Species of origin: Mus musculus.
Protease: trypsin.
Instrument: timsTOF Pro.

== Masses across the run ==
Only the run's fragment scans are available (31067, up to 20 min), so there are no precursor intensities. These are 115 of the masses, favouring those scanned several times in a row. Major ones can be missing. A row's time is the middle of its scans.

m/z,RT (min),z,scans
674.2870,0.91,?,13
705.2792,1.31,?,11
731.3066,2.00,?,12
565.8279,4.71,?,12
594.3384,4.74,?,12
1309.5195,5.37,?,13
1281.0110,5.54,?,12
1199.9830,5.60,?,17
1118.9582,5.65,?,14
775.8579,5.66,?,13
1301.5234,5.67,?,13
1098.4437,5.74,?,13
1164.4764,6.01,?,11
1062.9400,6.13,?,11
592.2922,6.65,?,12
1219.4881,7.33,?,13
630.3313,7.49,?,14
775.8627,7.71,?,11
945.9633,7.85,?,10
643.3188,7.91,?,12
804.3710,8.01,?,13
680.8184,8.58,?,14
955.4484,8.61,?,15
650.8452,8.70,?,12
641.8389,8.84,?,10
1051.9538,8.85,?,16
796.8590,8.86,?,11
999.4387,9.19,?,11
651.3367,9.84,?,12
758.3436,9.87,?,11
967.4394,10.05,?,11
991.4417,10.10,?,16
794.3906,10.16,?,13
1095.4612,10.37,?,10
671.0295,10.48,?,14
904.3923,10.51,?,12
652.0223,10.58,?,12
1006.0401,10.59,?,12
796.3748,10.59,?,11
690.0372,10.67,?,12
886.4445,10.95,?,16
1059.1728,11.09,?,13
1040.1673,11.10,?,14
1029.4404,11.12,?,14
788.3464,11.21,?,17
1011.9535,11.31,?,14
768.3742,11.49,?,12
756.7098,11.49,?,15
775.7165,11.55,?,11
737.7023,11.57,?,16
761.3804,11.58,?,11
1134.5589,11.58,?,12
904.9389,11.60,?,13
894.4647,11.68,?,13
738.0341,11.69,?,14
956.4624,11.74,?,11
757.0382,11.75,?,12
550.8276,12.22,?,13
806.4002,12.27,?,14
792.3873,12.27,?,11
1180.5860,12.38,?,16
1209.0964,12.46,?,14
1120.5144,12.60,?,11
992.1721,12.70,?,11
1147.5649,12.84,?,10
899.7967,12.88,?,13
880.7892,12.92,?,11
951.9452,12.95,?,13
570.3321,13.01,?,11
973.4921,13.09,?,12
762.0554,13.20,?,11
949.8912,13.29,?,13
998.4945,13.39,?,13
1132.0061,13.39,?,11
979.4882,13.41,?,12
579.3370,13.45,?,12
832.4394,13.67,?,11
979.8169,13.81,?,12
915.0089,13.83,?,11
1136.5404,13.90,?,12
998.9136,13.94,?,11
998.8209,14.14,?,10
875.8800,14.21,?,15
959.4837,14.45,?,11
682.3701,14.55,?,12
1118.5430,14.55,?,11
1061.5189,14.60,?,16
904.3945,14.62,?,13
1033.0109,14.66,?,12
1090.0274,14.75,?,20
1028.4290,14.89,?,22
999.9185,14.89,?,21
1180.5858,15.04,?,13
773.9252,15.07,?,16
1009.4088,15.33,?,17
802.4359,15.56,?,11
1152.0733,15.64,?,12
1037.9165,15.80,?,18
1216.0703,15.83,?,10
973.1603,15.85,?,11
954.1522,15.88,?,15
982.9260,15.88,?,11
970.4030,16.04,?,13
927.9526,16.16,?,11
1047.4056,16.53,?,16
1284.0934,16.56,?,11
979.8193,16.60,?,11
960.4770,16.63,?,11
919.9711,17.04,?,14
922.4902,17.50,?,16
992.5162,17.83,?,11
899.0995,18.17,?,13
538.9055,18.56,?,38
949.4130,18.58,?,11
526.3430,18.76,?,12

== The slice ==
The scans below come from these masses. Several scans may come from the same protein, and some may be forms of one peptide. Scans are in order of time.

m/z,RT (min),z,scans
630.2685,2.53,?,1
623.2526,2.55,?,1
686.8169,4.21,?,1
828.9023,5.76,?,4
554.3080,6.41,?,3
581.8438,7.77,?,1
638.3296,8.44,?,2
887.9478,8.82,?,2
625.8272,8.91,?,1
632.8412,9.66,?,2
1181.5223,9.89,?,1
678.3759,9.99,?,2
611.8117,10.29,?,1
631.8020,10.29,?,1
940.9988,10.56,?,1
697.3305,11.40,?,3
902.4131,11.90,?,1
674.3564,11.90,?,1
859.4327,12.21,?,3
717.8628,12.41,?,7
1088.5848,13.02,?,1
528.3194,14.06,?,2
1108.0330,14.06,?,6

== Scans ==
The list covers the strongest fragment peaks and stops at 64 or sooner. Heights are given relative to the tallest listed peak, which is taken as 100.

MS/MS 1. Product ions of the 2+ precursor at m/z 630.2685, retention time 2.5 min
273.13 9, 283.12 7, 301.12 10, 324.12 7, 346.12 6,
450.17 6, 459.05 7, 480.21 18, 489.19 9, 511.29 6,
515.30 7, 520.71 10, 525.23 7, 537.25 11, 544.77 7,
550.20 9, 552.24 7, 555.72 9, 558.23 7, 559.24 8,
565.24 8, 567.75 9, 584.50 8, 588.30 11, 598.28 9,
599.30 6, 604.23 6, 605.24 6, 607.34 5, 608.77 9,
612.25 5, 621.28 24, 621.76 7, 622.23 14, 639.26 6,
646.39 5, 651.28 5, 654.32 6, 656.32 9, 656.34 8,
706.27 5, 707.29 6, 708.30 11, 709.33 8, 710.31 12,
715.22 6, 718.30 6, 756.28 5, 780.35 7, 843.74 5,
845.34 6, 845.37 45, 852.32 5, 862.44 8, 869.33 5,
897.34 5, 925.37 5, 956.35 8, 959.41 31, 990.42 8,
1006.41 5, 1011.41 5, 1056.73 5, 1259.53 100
Peaks accounted for: [(621.28, "y5"), (708.30, "y6"), (845.37, "y7"), (959.41, "y8"), (480.21, "y8++"), (639.26, "b5"), (897.34, "b7"), (283.12, "b2-H2O"), (622.23, "b5-NH3"), (273.13, "a2"), (621.76, "precursor-NH3++"), (1259.53, "precursor"), (346.12, "int(SEE)")]
Rank 1: NWNHSEETSR
Reliability: 0.99
Alternative assignments: -
Protein: Vinexin (Sorbs3, Q9R1Z8)

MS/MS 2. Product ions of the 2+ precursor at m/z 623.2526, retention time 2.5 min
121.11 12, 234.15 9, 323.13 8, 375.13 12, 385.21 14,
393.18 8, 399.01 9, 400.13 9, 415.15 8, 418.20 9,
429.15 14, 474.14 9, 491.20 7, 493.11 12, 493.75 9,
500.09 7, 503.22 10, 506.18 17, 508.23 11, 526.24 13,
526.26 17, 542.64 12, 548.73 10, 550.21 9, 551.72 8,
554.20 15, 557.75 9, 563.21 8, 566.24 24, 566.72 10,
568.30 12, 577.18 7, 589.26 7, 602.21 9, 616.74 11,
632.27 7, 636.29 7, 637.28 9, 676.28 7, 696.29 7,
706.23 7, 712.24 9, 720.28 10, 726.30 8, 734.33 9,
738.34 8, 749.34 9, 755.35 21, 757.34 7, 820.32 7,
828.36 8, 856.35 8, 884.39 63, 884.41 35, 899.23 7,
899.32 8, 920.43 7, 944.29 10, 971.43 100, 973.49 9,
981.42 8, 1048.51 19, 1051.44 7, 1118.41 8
Peaks accounted for: [(526.26, "y4"), (755.35, "y6"), (884.39, "y7"), (971.43, "y8"), (566.24, "y9++"), (636.29, "y5-H2O"), (637.28, "y5-NH3"), (738.34, "y6-NH3"), (393.18, "int(TQY)")]
Rank 1: NC(+57.02)SETQYESK
Reliability: 0.99
Alternative assignments: -
Protein: 14-3-3 protein gamma (Ywhag, P61982)

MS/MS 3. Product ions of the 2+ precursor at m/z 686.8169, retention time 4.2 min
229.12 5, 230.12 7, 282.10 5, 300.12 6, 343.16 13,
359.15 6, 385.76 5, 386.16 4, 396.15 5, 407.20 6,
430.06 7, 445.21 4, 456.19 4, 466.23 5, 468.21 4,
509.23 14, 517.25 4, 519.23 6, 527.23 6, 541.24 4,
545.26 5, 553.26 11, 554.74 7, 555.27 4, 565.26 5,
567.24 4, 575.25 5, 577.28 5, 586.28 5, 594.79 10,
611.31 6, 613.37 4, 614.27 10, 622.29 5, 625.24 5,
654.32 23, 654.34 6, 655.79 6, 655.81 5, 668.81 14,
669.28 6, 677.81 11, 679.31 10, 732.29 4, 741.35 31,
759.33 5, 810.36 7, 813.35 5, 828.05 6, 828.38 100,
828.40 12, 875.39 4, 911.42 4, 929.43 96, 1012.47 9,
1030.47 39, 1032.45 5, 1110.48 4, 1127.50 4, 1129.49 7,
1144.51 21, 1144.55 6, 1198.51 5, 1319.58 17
Peaks accounted for: [(466.23, "y3"), (553.26, "y4"), (654.32, "y5"), (741.35, "y6"), (828.38, "y7"), (929.43, "y8"), (1030.47, "y9"), (1144.51, "y10"), (229.12, "b2"), (343.16, "b3"), (545.26, "b5"), (1198.51, "b11"), (810.36, "y7-H2O"), (911.42, "y8-H2O"), (1012.47, "y9-H2O"), (1127.50, "y10-NH3"), (527.23, "b5-H2O"), (614.27, "b6-H2O"), (677.81, "precursor-H2O++")]
Rank 1: DLNTTSSTSYQR
Reliability: 0.99
Alternative assignments: -
Protein: Membrane-spanning 4-domains, subfamily A, member 14 (Ms4a14, A0A087WSD2)

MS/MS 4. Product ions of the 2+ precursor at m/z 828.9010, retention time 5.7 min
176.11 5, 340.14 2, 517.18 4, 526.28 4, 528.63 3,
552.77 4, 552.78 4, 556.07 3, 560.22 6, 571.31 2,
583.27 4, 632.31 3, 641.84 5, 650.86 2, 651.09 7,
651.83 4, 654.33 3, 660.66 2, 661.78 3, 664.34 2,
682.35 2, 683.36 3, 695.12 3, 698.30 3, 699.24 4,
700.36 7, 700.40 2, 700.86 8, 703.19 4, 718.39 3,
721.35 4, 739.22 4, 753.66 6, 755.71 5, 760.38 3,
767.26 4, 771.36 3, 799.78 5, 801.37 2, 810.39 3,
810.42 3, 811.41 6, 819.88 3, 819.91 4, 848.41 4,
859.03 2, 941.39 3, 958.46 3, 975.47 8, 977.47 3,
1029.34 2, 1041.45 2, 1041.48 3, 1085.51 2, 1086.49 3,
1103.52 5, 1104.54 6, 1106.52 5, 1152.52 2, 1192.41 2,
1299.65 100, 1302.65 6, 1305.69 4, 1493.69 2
Peaks accounted for: [(632.31, "y5"), (760.38, "y6"), (975.47, "y8"), (1103.52, "y9"), (1299.65, "y11"), (682.35, "b6"), (810.39, "b7"), (958.46, "y8-NH3"), (1085.51, "y9-H2O"), (1086.49, "y9-NH3"), (340.14, "b3-H2O"), (664.34, "b6-H2O"), (1493.69, "b13-NH3"), (819.91, "precursor-H2O++")]
Rank 1: EEVPVQQSQDEQIK
Reliability: 0.90
Alternative assignments: -
Protein: Membrane-spanning 4-domains, subfamily A, member 14 (Ms4a14, A0A087WSD2)

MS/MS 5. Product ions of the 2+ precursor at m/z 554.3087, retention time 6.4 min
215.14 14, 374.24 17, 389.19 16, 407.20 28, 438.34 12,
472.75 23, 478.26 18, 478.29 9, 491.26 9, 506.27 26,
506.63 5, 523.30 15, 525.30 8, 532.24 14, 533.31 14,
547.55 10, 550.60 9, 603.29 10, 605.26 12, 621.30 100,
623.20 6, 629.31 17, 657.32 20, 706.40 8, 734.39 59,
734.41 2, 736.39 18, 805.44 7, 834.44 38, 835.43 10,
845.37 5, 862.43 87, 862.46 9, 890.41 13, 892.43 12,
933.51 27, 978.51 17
Peaks accounted for: [(374.24, "y3"), (407.20, "b3"), (506.27, "b4"), (621.30, "b5"), (734.39, "b6"), (862.43, "b7"), (933.51, "y8-H2O"), (389.19, "b3-H2O"), (603.29, "b5-H2O"), (472.75, "b8-NH3++"), (834.44, "a7")]
Rank 1: RYSVDLQVK
Reliability: 0.98
Alternative assignments: -
Protein: Membrane-spanning 4-domains, subfamily A, member 14 (Ms4a14, A0A087WSD2)

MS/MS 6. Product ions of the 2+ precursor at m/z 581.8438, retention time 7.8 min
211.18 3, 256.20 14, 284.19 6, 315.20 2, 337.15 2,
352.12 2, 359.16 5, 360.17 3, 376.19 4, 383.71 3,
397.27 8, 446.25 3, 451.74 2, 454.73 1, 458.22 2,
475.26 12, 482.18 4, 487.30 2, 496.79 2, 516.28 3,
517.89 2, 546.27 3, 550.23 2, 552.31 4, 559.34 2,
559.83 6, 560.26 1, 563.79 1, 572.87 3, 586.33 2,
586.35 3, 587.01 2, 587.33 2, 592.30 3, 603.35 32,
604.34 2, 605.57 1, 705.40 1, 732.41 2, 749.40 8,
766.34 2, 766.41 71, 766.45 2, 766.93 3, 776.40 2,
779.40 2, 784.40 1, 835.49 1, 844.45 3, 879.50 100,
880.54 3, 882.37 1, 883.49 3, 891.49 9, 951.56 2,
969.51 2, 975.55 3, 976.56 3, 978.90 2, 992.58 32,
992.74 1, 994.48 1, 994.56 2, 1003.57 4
Peaks accounted for: [(766.41, "y7"), (383.71, "y7++"), (879.50, "y8"), (992.58, "y9"), (496.79, "y9++"), (284.19, "b3"), (397.27, "b4"), (749.40, "y7-NH3"), (975.55, "y9-NH3"), (256.20, "a3"), (976.56, "y9-NH3 isotope")]
Rank 1: VAILGYRSVGK
Reliability: 0.65
Alternative assignments: VAILYGRSVGK 0.10; none of these 0.25
Protein: GTPase RhebL1 (Rhebl1, Q9D8T3), if the peptide is right

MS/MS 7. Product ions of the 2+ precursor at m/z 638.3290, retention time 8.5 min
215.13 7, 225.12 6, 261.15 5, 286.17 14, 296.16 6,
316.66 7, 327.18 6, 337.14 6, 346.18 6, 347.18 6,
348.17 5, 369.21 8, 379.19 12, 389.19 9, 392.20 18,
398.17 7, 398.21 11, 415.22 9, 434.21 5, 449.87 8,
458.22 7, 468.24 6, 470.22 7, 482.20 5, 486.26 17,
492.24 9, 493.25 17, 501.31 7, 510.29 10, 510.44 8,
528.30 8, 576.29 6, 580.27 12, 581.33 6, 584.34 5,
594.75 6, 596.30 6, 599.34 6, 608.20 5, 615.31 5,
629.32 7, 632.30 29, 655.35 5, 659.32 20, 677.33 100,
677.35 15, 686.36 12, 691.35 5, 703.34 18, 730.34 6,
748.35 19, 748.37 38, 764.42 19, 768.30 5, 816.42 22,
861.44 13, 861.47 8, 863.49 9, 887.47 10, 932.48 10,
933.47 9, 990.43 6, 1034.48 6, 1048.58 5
Peaks accounted for: [(493.25, "y4"), (580.27, "y5"), (677.33, "y6"), (748.35, "y7"), (861.44, "y8"), (932.48, "y9"), (415.22, "b4"), (528.30, "b5"), (599.34, "b6"), (659.32, "y6-H2O"), (730.34, "y7-H2O"), (510.29, "b5-H2O"), (581.33, "b6-H2O"), (215.13, "a2"), (629.32, "precursor-H2O++")]
Rank 1: EITALAPSTMEI
Reliability: 0.90
Alternative assignments: -
Protein: a variant or close relative of Actin, cytoplasmic 2 (Actg1, P63260)

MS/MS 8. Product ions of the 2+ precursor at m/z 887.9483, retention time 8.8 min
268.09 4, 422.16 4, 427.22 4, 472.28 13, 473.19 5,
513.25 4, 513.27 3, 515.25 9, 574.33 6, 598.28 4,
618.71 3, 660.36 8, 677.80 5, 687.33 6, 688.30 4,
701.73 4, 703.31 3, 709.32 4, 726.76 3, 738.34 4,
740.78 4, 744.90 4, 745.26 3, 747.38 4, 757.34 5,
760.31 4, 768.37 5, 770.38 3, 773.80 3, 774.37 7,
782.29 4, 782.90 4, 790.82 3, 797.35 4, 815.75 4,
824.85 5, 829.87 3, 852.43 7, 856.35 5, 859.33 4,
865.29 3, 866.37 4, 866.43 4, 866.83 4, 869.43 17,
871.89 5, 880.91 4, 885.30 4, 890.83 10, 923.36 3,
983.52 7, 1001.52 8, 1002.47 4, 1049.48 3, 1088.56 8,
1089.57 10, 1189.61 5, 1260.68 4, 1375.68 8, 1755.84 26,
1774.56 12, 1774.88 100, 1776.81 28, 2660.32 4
Peaks accounted for: [(472.28, "y4"), (660.36, "y6"), (1001.52, "y9"), (1088.56, "y10"), (1189.61, "y11"), (1260.68, "y12"), (1375.68, "y13"), (852.43, "y17++"), (515.25, "b6"), (687.33, "b8"), (774.37, "b9"), (983.52, "y9-H2O"), (869.43, "b10-H2O"), (1774.88, "precursor"), (1089.57, "y10 isotope")]
Rank 1: AGASIDATSINNSTPLSR
Reliability: 0.90
Alternative assignments: -
Protein: Ankyrin repeat and EF-hand domain-containing protein 1 (Ankef1, Q9D2J7)

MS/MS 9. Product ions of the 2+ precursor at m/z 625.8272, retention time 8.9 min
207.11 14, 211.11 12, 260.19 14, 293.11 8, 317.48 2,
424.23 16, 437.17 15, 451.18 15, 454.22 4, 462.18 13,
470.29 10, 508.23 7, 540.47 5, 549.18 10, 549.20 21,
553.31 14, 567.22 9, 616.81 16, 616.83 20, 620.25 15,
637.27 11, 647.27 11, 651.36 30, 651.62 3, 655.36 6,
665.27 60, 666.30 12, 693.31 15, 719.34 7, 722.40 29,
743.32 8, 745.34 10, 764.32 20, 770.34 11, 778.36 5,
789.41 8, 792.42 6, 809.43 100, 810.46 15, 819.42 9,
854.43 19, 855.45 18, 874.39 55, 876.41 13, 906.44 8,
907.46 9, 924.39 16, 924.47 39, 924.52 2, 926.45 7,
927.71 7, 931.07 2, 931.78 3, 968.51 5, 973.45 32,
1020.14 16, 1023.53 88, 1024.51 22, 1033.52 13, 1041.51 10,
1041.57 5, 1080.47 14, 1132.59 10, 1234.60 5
Peaks accounted for: [(260.19, "y2"), (651.36, "y5"), (722.40, "y6"), (809.43, "y7"), (924.47, "y8"), (1023.53, "y9"), (470.29, "y4-H2O"), (792.42, "y7-NH3"), (906.44, "y8-H2O"), (907.46, "y8-NH3"), (454.22, "y8-NH3++"), (211.11, "b2-NH3"), (424.23, "b4-H2O"), (745.34, "b7-H2O"), (874.39, "b8-H2O"), (973.45, "b9-H2O"), (616.83, "precursor-H2O++"), (451.18, "int(SAYE)")]
Rank 1: QVVDSAYEVIK
Reliability: 0.99
Alternative assignments: -
Protein: L-lactate dehydrogenase A chain (Ldha, P06151)

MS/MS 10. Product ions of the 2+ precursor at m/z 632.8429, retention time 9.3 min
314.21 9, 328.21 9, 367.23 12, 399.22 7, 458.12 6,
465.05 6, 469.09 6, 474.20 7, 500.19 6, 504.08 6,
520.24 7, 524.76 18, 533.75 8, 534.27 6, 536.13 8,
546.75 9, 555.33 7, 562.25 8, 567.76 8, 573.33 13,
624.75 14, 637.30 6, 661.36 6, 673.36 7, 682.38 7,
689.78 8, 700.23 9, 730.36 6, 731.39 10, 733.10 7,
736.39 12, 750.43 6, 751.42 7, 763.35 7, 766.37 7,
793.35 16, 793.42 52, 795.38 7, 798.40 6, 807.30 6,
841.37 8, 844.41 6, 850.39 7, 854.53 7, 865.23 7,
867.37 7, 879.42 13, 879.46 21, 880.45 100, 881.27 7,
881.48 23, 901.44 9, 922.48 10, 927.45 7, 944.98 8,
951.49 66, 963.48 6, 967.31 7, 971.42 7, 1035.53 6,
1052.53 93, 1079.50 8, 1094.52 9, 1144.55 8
Peaks accounted for: [(573.33, "y5"), (736.39, "y6"), (793.42, "y7"), (880.45, "y8"), (951.49, "y9"), (1052.53, "y10"), (314.21, "b3"), (555.33, "y5-H2O"), (367.23, "b4-H2O"), (399.22, "int(EGVL)")]
Rank 1: LVTASGYEGVLR
Reliability: 0.99
Alternative assignments: -
Protein: E3 ubiquitin-protein ligase DTX1 (Dtx1, Q61010)

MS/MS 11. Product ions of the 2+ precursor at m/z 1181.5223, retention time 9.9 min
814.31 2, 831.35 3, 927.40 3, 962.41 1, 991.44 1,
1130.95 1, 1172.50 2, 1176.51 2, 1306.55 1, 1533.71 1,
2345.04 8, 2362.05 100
Peaks accounted for: [(962.41, "y8"), (1176.51, "y10"), (831.35, "b8"), (814.31, "b8-NH3"), (927.40, "b9-NH3")]
Rank 1: QQDSESGVLIEDVNEDDVQSR
Reliability: 0.60
Alternative assignments: none of these 0.40
Protein: Membrane-spanning 4-domains, subfamily A, member 14 (Ms4a14, A0A087WSD2), if the peptide is right

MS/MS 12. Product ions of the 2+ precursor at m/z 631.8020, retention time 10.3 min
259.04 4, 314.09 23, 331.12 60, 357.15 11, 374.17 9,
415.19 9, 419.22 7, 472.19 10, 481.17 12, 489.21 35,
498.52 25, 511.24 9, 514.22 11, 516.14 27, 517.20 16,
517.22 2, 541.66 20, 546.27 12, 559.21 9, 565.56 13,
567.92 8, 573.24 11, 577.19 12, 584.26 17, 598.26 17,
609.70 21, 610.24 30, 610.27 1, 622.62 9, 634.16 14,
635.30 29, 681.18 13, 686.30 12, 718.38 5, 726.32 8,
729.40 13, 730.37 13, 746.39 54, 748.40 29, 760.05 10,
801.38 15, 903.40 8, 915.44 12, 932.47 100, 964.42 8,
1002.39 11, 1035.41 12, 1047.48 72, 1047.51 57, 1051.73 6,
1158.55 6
Peaks accounted for: [(546.27, "y4"), (746.39, "y6"), (932.47, "y7"), (1047.51, "y8"), (331.12, "b3"), (517.20, "b4"), (915.44, "y7-NH3"), (314.09, "b3-NH3"), (489.21, "a4"), (415.19, "int(DWI)")]
Rank 1: SQDWISQGWR
Reliability: 0.90
Alternative assignments: -
Protein: Membrane-spanning 4-domains, subfamily A, member 14 (Ms4a14, A0A087WSD2)

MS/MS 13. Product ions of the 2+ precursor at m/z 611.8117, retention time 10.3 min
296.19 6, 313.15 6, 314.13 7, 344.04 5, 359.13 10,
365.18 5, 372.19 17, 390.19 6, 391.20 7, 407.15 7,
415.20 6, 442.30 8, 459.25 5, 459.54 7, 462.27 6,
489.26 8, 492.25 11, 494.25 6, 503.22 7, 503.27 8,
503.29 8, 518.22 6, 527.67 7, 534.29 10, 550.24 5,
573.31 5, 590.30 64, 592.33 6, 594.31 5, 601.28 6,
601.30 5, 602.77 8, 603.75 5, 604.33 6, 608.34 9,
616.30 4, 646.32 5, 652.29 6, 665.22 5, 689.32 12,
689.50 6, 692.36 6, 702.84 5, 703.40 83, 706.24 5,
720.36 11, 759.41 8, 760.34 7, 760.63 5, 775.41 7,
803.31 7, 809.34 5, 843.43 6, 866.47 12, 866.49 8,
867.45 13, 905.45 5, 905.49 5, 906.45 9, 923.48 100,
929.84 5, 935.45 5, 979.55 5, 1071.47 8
Peaks accounted for: [(390.19, "y3"), (503.29, "y4"), (590.30, "y5"), (703.40, "y6"), (866.47, "y7"), (923.48, "y8"), (720.36, "b7"), (372.19, "y3-H2O"), (905.49, "y8-H2O"), (906.45, "y8-NH3"), (692.36, "a7")]
Rank 1: EGIGYLSLENK
Reliability: 0.99
Alternative assignments: -
Protein: Centrosomal protein of 72 kDa (Cep72, Q9D3R3)

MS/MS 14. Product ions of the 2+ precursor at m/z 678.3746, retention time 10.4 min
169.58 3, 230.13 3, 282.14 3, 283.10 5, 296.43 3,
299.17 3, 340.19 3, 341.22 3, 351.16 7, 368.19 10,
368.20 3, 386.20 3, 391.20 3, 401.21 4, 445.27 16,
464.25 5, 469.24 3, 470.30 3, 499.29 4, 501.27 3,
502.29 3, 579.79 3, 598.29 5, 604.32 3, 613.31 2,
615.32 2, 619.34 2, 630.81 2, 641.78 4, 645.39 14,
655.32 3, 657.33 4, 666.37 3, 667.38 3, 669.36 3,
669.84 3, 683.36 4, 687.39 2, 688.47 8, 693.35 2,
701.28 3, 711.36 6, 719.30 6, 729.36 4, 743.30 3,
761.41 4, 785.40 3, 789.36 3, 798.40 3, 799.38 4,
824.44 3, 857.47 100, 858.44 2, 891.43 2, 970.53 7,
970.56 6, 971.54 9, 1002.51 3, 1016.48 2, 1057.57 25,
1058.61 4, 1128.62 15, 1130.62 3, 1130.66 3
Peaks accounted for: [(445.27, "y4"), (645.39, "y6"), (857.47, "y8"), (970.56, "y9"), (1057.57, "y10"), (1128.62, "y11"), (299.17, "b3"), (386.20, "b4"), (499.29, "b5"), (711.36, "b7"), (613.31, "y12-NH3++"), (282.14, "b3-NH3"), (368.19, "b4-H2O"), (693.35, "b7-H2O"), (683.36, "a7"), (669.36, "precursor-H2O++")]
Rank 1: LNASLPDTVGQLK
Reliability: 0.99
Alternative assignments: -
Protein: Ubiquitin domain-containing protein 1 (Ubtd1, Q91WB7)

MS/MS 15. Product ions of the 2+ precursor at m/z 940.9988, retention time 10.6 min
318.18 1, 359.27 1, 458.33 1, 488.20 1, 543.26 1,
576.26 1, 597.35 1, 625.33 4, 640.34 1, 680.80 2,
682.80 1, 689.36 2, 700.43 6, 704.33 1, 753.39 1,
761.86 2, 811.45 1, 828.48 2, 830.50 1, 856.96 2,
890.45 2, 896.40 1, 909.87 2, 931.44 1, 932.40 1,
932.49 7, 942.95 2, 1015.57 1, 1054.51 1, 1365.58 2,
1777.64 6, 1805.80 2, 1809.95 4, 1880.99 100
Peaks accounted for: [(359.27, "y3"), (458.33, "y4"), (700.43, "y7"), (828.48, "y8"), (856.96, "y15++"), (1809.95, "y16"), (625.33, "b6"), (753.39, "b7"), (811.45, "y8-NH3"), (932.49, "precursor-NH3++"), (1880.99, "precursor")]
Rank 1: APNTQLQNWQGGQVLVK
Reliability: 0.99
Alternative assignments: -
Protein: Membrane-spanning 4-domains, subfamily A, member 14 (Ms4a14, A0A087WSD2)

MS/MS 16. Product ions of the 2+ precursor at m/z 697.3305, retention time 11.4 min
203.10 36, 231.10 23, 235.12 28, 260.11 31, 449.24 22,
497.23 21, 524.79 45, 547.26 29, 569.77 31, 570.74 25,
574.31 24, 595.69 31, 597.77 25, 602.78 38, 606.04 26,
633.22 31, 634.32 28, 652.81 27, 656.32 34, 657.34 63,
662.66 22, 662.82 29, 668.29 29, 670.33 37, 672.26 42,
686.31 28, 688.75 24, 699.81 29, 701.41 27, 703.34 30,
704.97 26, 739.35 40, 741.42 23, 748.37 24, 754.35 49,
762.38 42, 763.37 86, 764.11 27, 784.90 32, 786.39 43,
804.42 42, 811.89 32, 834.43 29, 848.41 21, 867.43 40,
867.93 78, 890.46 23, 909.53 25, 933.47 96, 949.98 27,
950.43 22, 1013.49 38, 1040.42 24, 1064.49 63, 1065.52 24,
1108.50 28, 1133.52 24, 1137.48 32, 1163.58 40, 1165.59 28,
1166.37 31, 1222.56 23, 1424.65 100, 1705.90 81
Peaks accounted for: [(804.42, "y6"), (933.47, "y7"), (1064.49, "y8"), (1163.58, "y9"), (231.10, "b2"), (703.34, "b6"), (203.10, "a2")]
Rank 1: TEVMELTQEWK
Reliability: 0.90
Alternative assignments: -
Protein: Membrane-spanning 4-domains, subfamily A, member 14 (Ms4a14, A0A087WSD2)

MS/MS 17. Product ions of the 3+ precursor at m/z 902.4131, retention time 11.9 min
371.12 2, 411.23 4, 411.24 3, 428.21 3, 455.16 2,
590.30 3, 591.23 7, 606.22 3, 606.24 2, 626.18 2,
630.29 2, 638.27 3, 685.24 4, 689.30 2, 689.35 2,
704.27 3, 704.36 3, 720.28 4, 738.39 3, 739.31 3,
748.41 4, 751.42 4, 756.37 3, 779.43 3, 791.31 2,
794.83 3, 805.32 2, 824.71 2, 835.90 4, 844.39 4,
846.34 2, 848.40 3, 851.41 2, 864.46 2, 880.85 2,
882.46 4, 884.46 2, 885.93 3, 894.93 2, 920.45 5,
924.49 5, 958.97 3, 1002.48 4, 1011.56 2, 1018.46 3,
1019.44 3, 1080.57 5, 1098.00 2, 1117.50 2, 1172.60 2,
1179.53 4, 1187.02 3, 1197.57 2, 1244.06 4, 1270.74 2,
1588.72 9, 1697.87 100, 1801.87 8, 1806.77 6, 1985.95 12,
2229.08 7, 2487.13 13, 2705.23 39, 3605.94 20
Peaks accounted for: [(411.24, "y3"), (738.39, "y6"), (924.49, "y8"), (1197.57, "y11"), (1588.72, "y14"), (844.39, "y15++"), (1985.95, "y18"), (2229.08, "y20"), (1179.53, "y21++"), (2487.13, "y22"), (1244.06, "y22++"), (591.23, "b5"), (720.28, "b6"), (791.31, "b7"), (1018.46, "b9"), (1117.50, "b10"), (590.30, "y11-H2O++"), (835.90, "y15-NH3++"), (2705.23, "precursor"), (428.21, "int(EANL)")]
Rank 1: FAEENEANLVDFEDASSVNNVHVR
Reliability: 0.90
Alternative assignments: -
Protein: CD109 antigen (Cd109, Q8R422)

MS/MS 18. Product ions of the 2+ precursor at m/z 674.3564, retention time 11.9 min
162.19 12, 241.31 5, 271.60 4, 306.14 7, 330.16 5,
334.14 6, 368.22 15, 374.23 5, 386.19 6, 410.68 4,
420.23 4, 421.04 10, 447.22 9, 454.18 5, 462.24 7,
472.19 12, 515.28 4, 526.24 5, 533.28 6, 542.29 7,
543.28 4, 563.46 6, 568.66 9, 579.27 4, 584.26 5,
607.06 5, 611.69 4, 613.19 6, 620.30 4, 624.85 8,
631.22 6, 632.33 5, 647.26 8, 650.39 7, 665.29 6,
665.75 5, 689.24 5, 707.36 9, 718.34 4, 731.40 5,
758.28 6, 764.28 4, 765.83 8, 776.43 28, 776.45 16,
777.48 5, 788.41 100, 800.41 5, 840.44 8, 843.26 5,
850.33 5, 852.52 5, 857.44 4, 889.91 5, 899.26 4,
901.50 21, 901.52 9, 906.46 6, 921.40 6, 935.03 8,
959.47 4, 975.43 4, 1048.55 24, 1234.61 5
Peaks accounted for: [(632.33, "y6"), (731.40, "y7"), (788.41, "y8"), (901.50, "y9"), (1048.55, "y10"), (1234.61, "y12"), (447.22, "b4"), (330.16, "y3-NH3"), (542.29, "b5-H2O"), (334.14, "int(GEF)")]
Rank 1: LGEFLGVDAVAEK
Reliability: 0.99
Alternative assignments: -
Protein: Spermatogenesis-associated protein 1 (Spata1, Q9D5R4)

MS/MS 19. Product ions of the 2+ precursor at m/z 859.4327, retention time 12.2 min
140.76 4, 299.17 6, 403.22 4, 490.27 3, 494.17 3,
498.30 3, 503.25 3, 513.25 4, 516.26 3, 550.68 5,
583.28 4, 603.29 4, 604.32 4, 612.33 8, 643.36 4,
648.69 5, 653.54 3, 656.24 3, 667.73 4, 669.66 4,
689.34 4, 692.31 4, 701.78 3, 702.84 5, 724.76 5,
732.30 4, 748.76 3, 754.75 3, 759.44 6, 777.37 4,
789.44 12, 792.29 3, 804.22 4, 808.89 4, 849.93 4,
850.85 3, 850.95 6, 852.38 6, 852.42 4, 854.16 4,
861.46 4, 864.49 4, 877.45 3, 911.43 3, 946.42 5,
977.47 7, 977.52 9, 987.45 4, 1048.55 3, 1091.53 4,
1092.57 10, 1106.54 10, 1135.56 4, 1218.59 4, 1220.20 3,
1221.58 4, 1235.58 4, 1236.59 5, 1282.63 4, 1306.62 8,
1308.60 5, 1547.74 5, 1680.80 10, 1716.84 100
Peaks accounted for: [(789.44, "y7"), (1106.54, "y10"), (1235.58, "y11"), (1306.62, "y12"), (1547.74, "y15"), (299.17, "b4"), (612.33, "b7"), (911.43, "b10-H2O"), (1236.59, "y11 isotope")]
Rank 1: VAGALAEEGMGLEEITK
Reliability: 0.90
Alternative assignments: -
Protein: Triokinase/FMN cyclase (Tkfc, Q8VC30)

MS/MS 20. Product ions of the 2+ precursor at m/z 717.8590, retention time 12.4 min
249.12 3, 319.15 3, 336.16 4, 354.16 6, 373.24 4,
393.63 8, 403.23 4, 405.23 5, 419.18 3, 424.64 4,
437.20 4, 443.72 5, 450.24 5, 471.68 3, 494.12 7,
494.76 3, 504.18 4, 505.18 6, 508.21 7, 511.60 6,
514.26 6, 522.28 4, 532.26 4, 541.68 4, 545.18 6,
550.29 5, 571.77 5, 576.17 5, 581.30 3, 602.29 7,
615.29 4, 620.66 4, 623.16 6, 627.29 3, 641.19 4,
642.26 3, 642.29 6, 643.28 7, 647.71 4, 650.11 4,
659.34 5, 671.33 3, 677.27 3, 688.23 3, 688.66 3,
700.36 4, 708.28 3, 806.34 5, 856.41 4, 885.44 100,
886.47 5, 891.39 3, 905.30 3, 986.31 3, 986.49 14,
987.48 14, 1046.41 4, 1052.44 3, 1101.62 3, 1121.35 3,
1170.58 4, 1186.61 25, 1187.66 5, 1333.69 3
Peaks accounted for: [(659.34, "y6"), (885.44, "y8"), (986.49, "y9"), (1186.61, "y11"), (1333.69, "y12"), (249.12, "b2"), (336.16, "b3"), (550.29, "b5"), (642.29, "int(PEASWA)"), (987.48, "y9 isotope")]
Rank 1: TFSLTPEASWAPK
Reliability: 0.99
Alternative assignments: -
Protein: CD109 antigen (Cd109, Q8R422)

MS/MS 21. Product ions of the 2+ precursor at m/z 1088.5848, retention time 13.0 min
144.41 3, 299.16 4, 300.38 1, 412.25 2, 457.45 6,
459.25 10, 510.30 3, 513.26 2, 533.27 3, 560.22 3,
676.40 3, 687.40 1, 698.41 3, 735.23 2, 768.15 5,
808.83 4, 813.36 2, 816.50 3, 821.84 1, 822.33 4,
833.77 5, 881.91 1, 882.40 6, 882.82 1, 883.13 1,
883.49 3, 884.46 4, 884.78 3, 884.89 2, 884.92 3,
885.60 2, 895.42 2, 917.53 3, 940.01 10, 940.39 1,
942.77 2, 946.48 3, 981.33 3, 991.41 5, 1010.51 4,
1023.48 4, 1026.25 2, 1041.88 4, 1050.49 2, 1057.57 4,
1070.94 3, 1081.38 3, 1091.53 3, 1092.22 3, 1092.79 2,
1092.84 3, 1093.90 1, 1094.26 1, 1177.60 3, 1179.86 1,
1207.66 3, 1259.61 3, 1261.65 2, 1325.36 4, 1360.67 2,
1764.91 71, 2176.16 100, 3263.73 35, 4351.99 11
Peaks accounted for: [(1259.61, "y11"), (1360.67, "y12"), (1764.91, "y16"), (816.50, "b8"), (917.53, "b9"), (884.46, "y8-H2O"), (2176.16, "precursor")]
Rank 1: LNALPPPLTPYPSENIPSQK
Reliability: 0.60
Alternative assignments: none of these 0.40
Protein: Membrane-spanning 4-domains, subfamily A, member 14 (Ms4a14, A0A087WSD2), if the peptide is right

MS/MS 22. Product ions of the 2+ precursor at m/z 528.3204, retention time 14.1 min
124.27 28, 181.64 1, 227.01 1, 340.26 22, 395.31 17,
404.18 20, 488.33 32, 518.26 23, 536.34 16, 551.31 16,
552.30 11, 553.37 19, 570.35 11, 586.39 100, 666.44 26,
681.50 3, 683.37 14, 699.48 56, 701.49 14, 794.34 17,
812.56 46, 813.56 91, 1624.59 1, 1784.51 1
Peaks accounted for: [(586.39, "y5"), (699.48, "y6"), (812.56, "y7"), (683.37, "b6"), (551.31, "b5-H2O"), (552.30, "b5-NH3")]
Rank 1: DQLIVNLLK
Reliability: 0.55
Alternative assignments: none of these 0.45
Protein: L-lactate dehydrogenase A chain (Ldha, P06151), if the peptide is right

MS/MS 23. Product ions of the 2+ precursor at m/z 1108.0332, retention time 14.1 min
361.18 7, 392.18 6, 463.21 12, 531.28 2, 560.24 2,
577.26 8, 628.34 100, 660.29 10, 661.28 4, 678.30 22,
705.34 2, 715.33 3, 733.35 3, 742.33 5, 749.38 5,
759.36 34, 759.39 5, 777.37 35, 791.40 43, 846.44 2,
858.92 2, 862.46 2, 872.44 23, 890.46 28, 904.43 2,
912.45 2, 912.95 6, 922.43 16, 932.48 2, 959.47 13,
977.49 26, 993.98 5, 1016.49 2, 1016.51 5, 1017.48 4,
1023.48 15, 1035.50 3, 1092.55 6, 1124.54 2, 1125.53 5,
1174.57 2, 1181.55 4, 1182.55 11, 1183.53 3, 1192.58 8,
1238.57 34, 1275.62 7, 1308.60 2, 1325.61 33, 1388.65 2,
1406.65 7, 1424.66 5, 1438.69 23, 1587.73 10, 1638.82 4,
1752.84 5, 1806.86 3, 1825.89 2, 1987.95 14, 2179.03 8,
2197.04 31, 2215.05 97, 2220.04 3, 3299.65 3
Peaks accounted for: [(361.18, "y3"), (531.28, "y5"), (628.34, "y6"), (791.40, "y7"), (922.43, "y8"), (1023.48, "y9"), (1124.54, "y10"), (1181.55, "y11"), (1238.57, "y12"), (1325.61, "y13"), (1438.69, "y14"), (1638.82, "y16"), (1752.84, "y17"), (912.45, "y18++"), (993.98, "y19++"), (392.18, "b3"), (463.21, "b4"), (577.26, "b5"), (678.30, "b6"), (777.37, "b7"), (890.46, "b8"), (977.49, "b9"), (1192.58, "b12"), (1424.66, "b14"), (1587.73, "b15"), (904.43, "y8-H2O"), (1308.60, "y13-NH3"), (1806.86, "y18-NH3"), (560.24, "b5-NH3"), (660.29, "b6-H2O"), (661.28, "b6-NH3"), (759.36, "b7-H2O"), (872.44, "b8-H2O"), (959.47, "b9-H2O"), (1016.51, "b10-H2O"), (1017.48, "b10-NH3"), (1174.57, "b12-H2O"), (1275.62, "b13-H2O"), (1406.65, "b14-H2O"), (749.38, "a7"), (862.46, "a8"), (2215.05, "precursor")]
Rank 1: DLYANTVLSGGTTMYPGIADR
Reliability: 0.50
Alternative assignments: DLYANTVLSGGTTMYPGLADR 0.50
Protein: Actin, cytoplasmic 2 (Actg1, P63260) (or a close relative)

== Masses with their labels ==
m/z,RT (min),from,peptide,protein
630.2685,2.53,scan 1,NWNHSEETSR,Sorbs3
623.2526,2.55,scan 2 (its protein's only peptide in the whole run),NC(+57.02)SETQYESK,Ywhag (rests on one peptide)
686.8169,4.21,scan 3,DLNTTSSTSYQR,Ms4a14
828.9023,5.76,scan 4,EEVPVQQSQDEQIK,Ms4a14
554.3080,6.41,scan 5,RYSVDLQVK,Ms4a14
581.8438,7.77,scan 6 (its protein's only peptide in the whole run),VAILGYRSVGK (uncertain),"Rhebl1, if the peptide is right (rests on one peptide)"
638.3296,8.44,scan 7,EITALAPSTMEI,a variant or close relative of Actg1
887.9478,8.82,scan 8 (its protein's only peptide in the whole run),AGASIDATSINNSTPLSR,Ankef1 (rests on one peptide)
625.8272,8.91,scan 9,QVVDSAYEVIK,Ldha
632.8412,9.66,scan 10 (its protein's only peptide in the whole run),LVTASGYEGVLR,Dtx1 (rests on one peptide)
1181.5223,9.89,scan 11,QQDSESGVLIEDVNEDDVQSR (uncertain),"Ms4a14, if the peptide is right"
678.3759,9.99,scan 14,LNASLPDTVGQLK,Ubtd1
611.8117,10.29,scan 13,EGIGYLSLENK,Cep72
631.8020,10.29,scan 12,SQDWISQGWR,Ms4a14
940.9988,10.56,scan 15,APNTQLQNWQGGQVLVK,Ms4a14
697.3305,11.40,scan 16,TEVMELTQEWK,Ms4a14
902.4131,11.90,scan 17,FAEENEANLVDFEDASSVNNVHVR,Cd109
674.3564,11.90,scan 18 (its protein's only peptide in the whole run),LGEFLGVDAVAEK,Spata1 (rests on one peptide)
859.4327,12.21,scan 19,VAGALAEEGMGLEEITK,Tkfc
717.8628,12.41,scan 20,TFSLTPEASWAPK,Cd109
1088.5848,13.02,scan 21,LNALPPPLTPYPSENIPSQK (uncertain),"Ms4a14, if the peptide is right"
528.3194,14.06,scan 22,DQLIVNLLK (uncertain),"Ldha, if the peptide is right"
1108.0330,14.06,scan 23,DLYANTVLSGGTTMYPGIADR (I or L uncertain),Actg1 (or a close relative)

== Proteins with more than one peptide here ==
- Scans 3, 4, 5, 12, 15 and 16: 6 peptides of Membrane-spanning 4-domains, subfamily A, member 14 (Ms4a14, A0A087WSD2). These scans cover residues 815-825, 851-859, 935-948, 997-1013, 1050-1059 and 1212-1223 of its 1232 residues. Scans 11 and 21 may belong here too.
- Scans 7 and 23: 2 peptides of Actin, cytoplasmic 2 (Actg1, P63260) or of its close relatives.
- Scans 17 and 20: 2 peptides of CD109 antigen (Cd109, Q8R422). These scans cover residues 518-530 and 666-689 of its 1442 residues.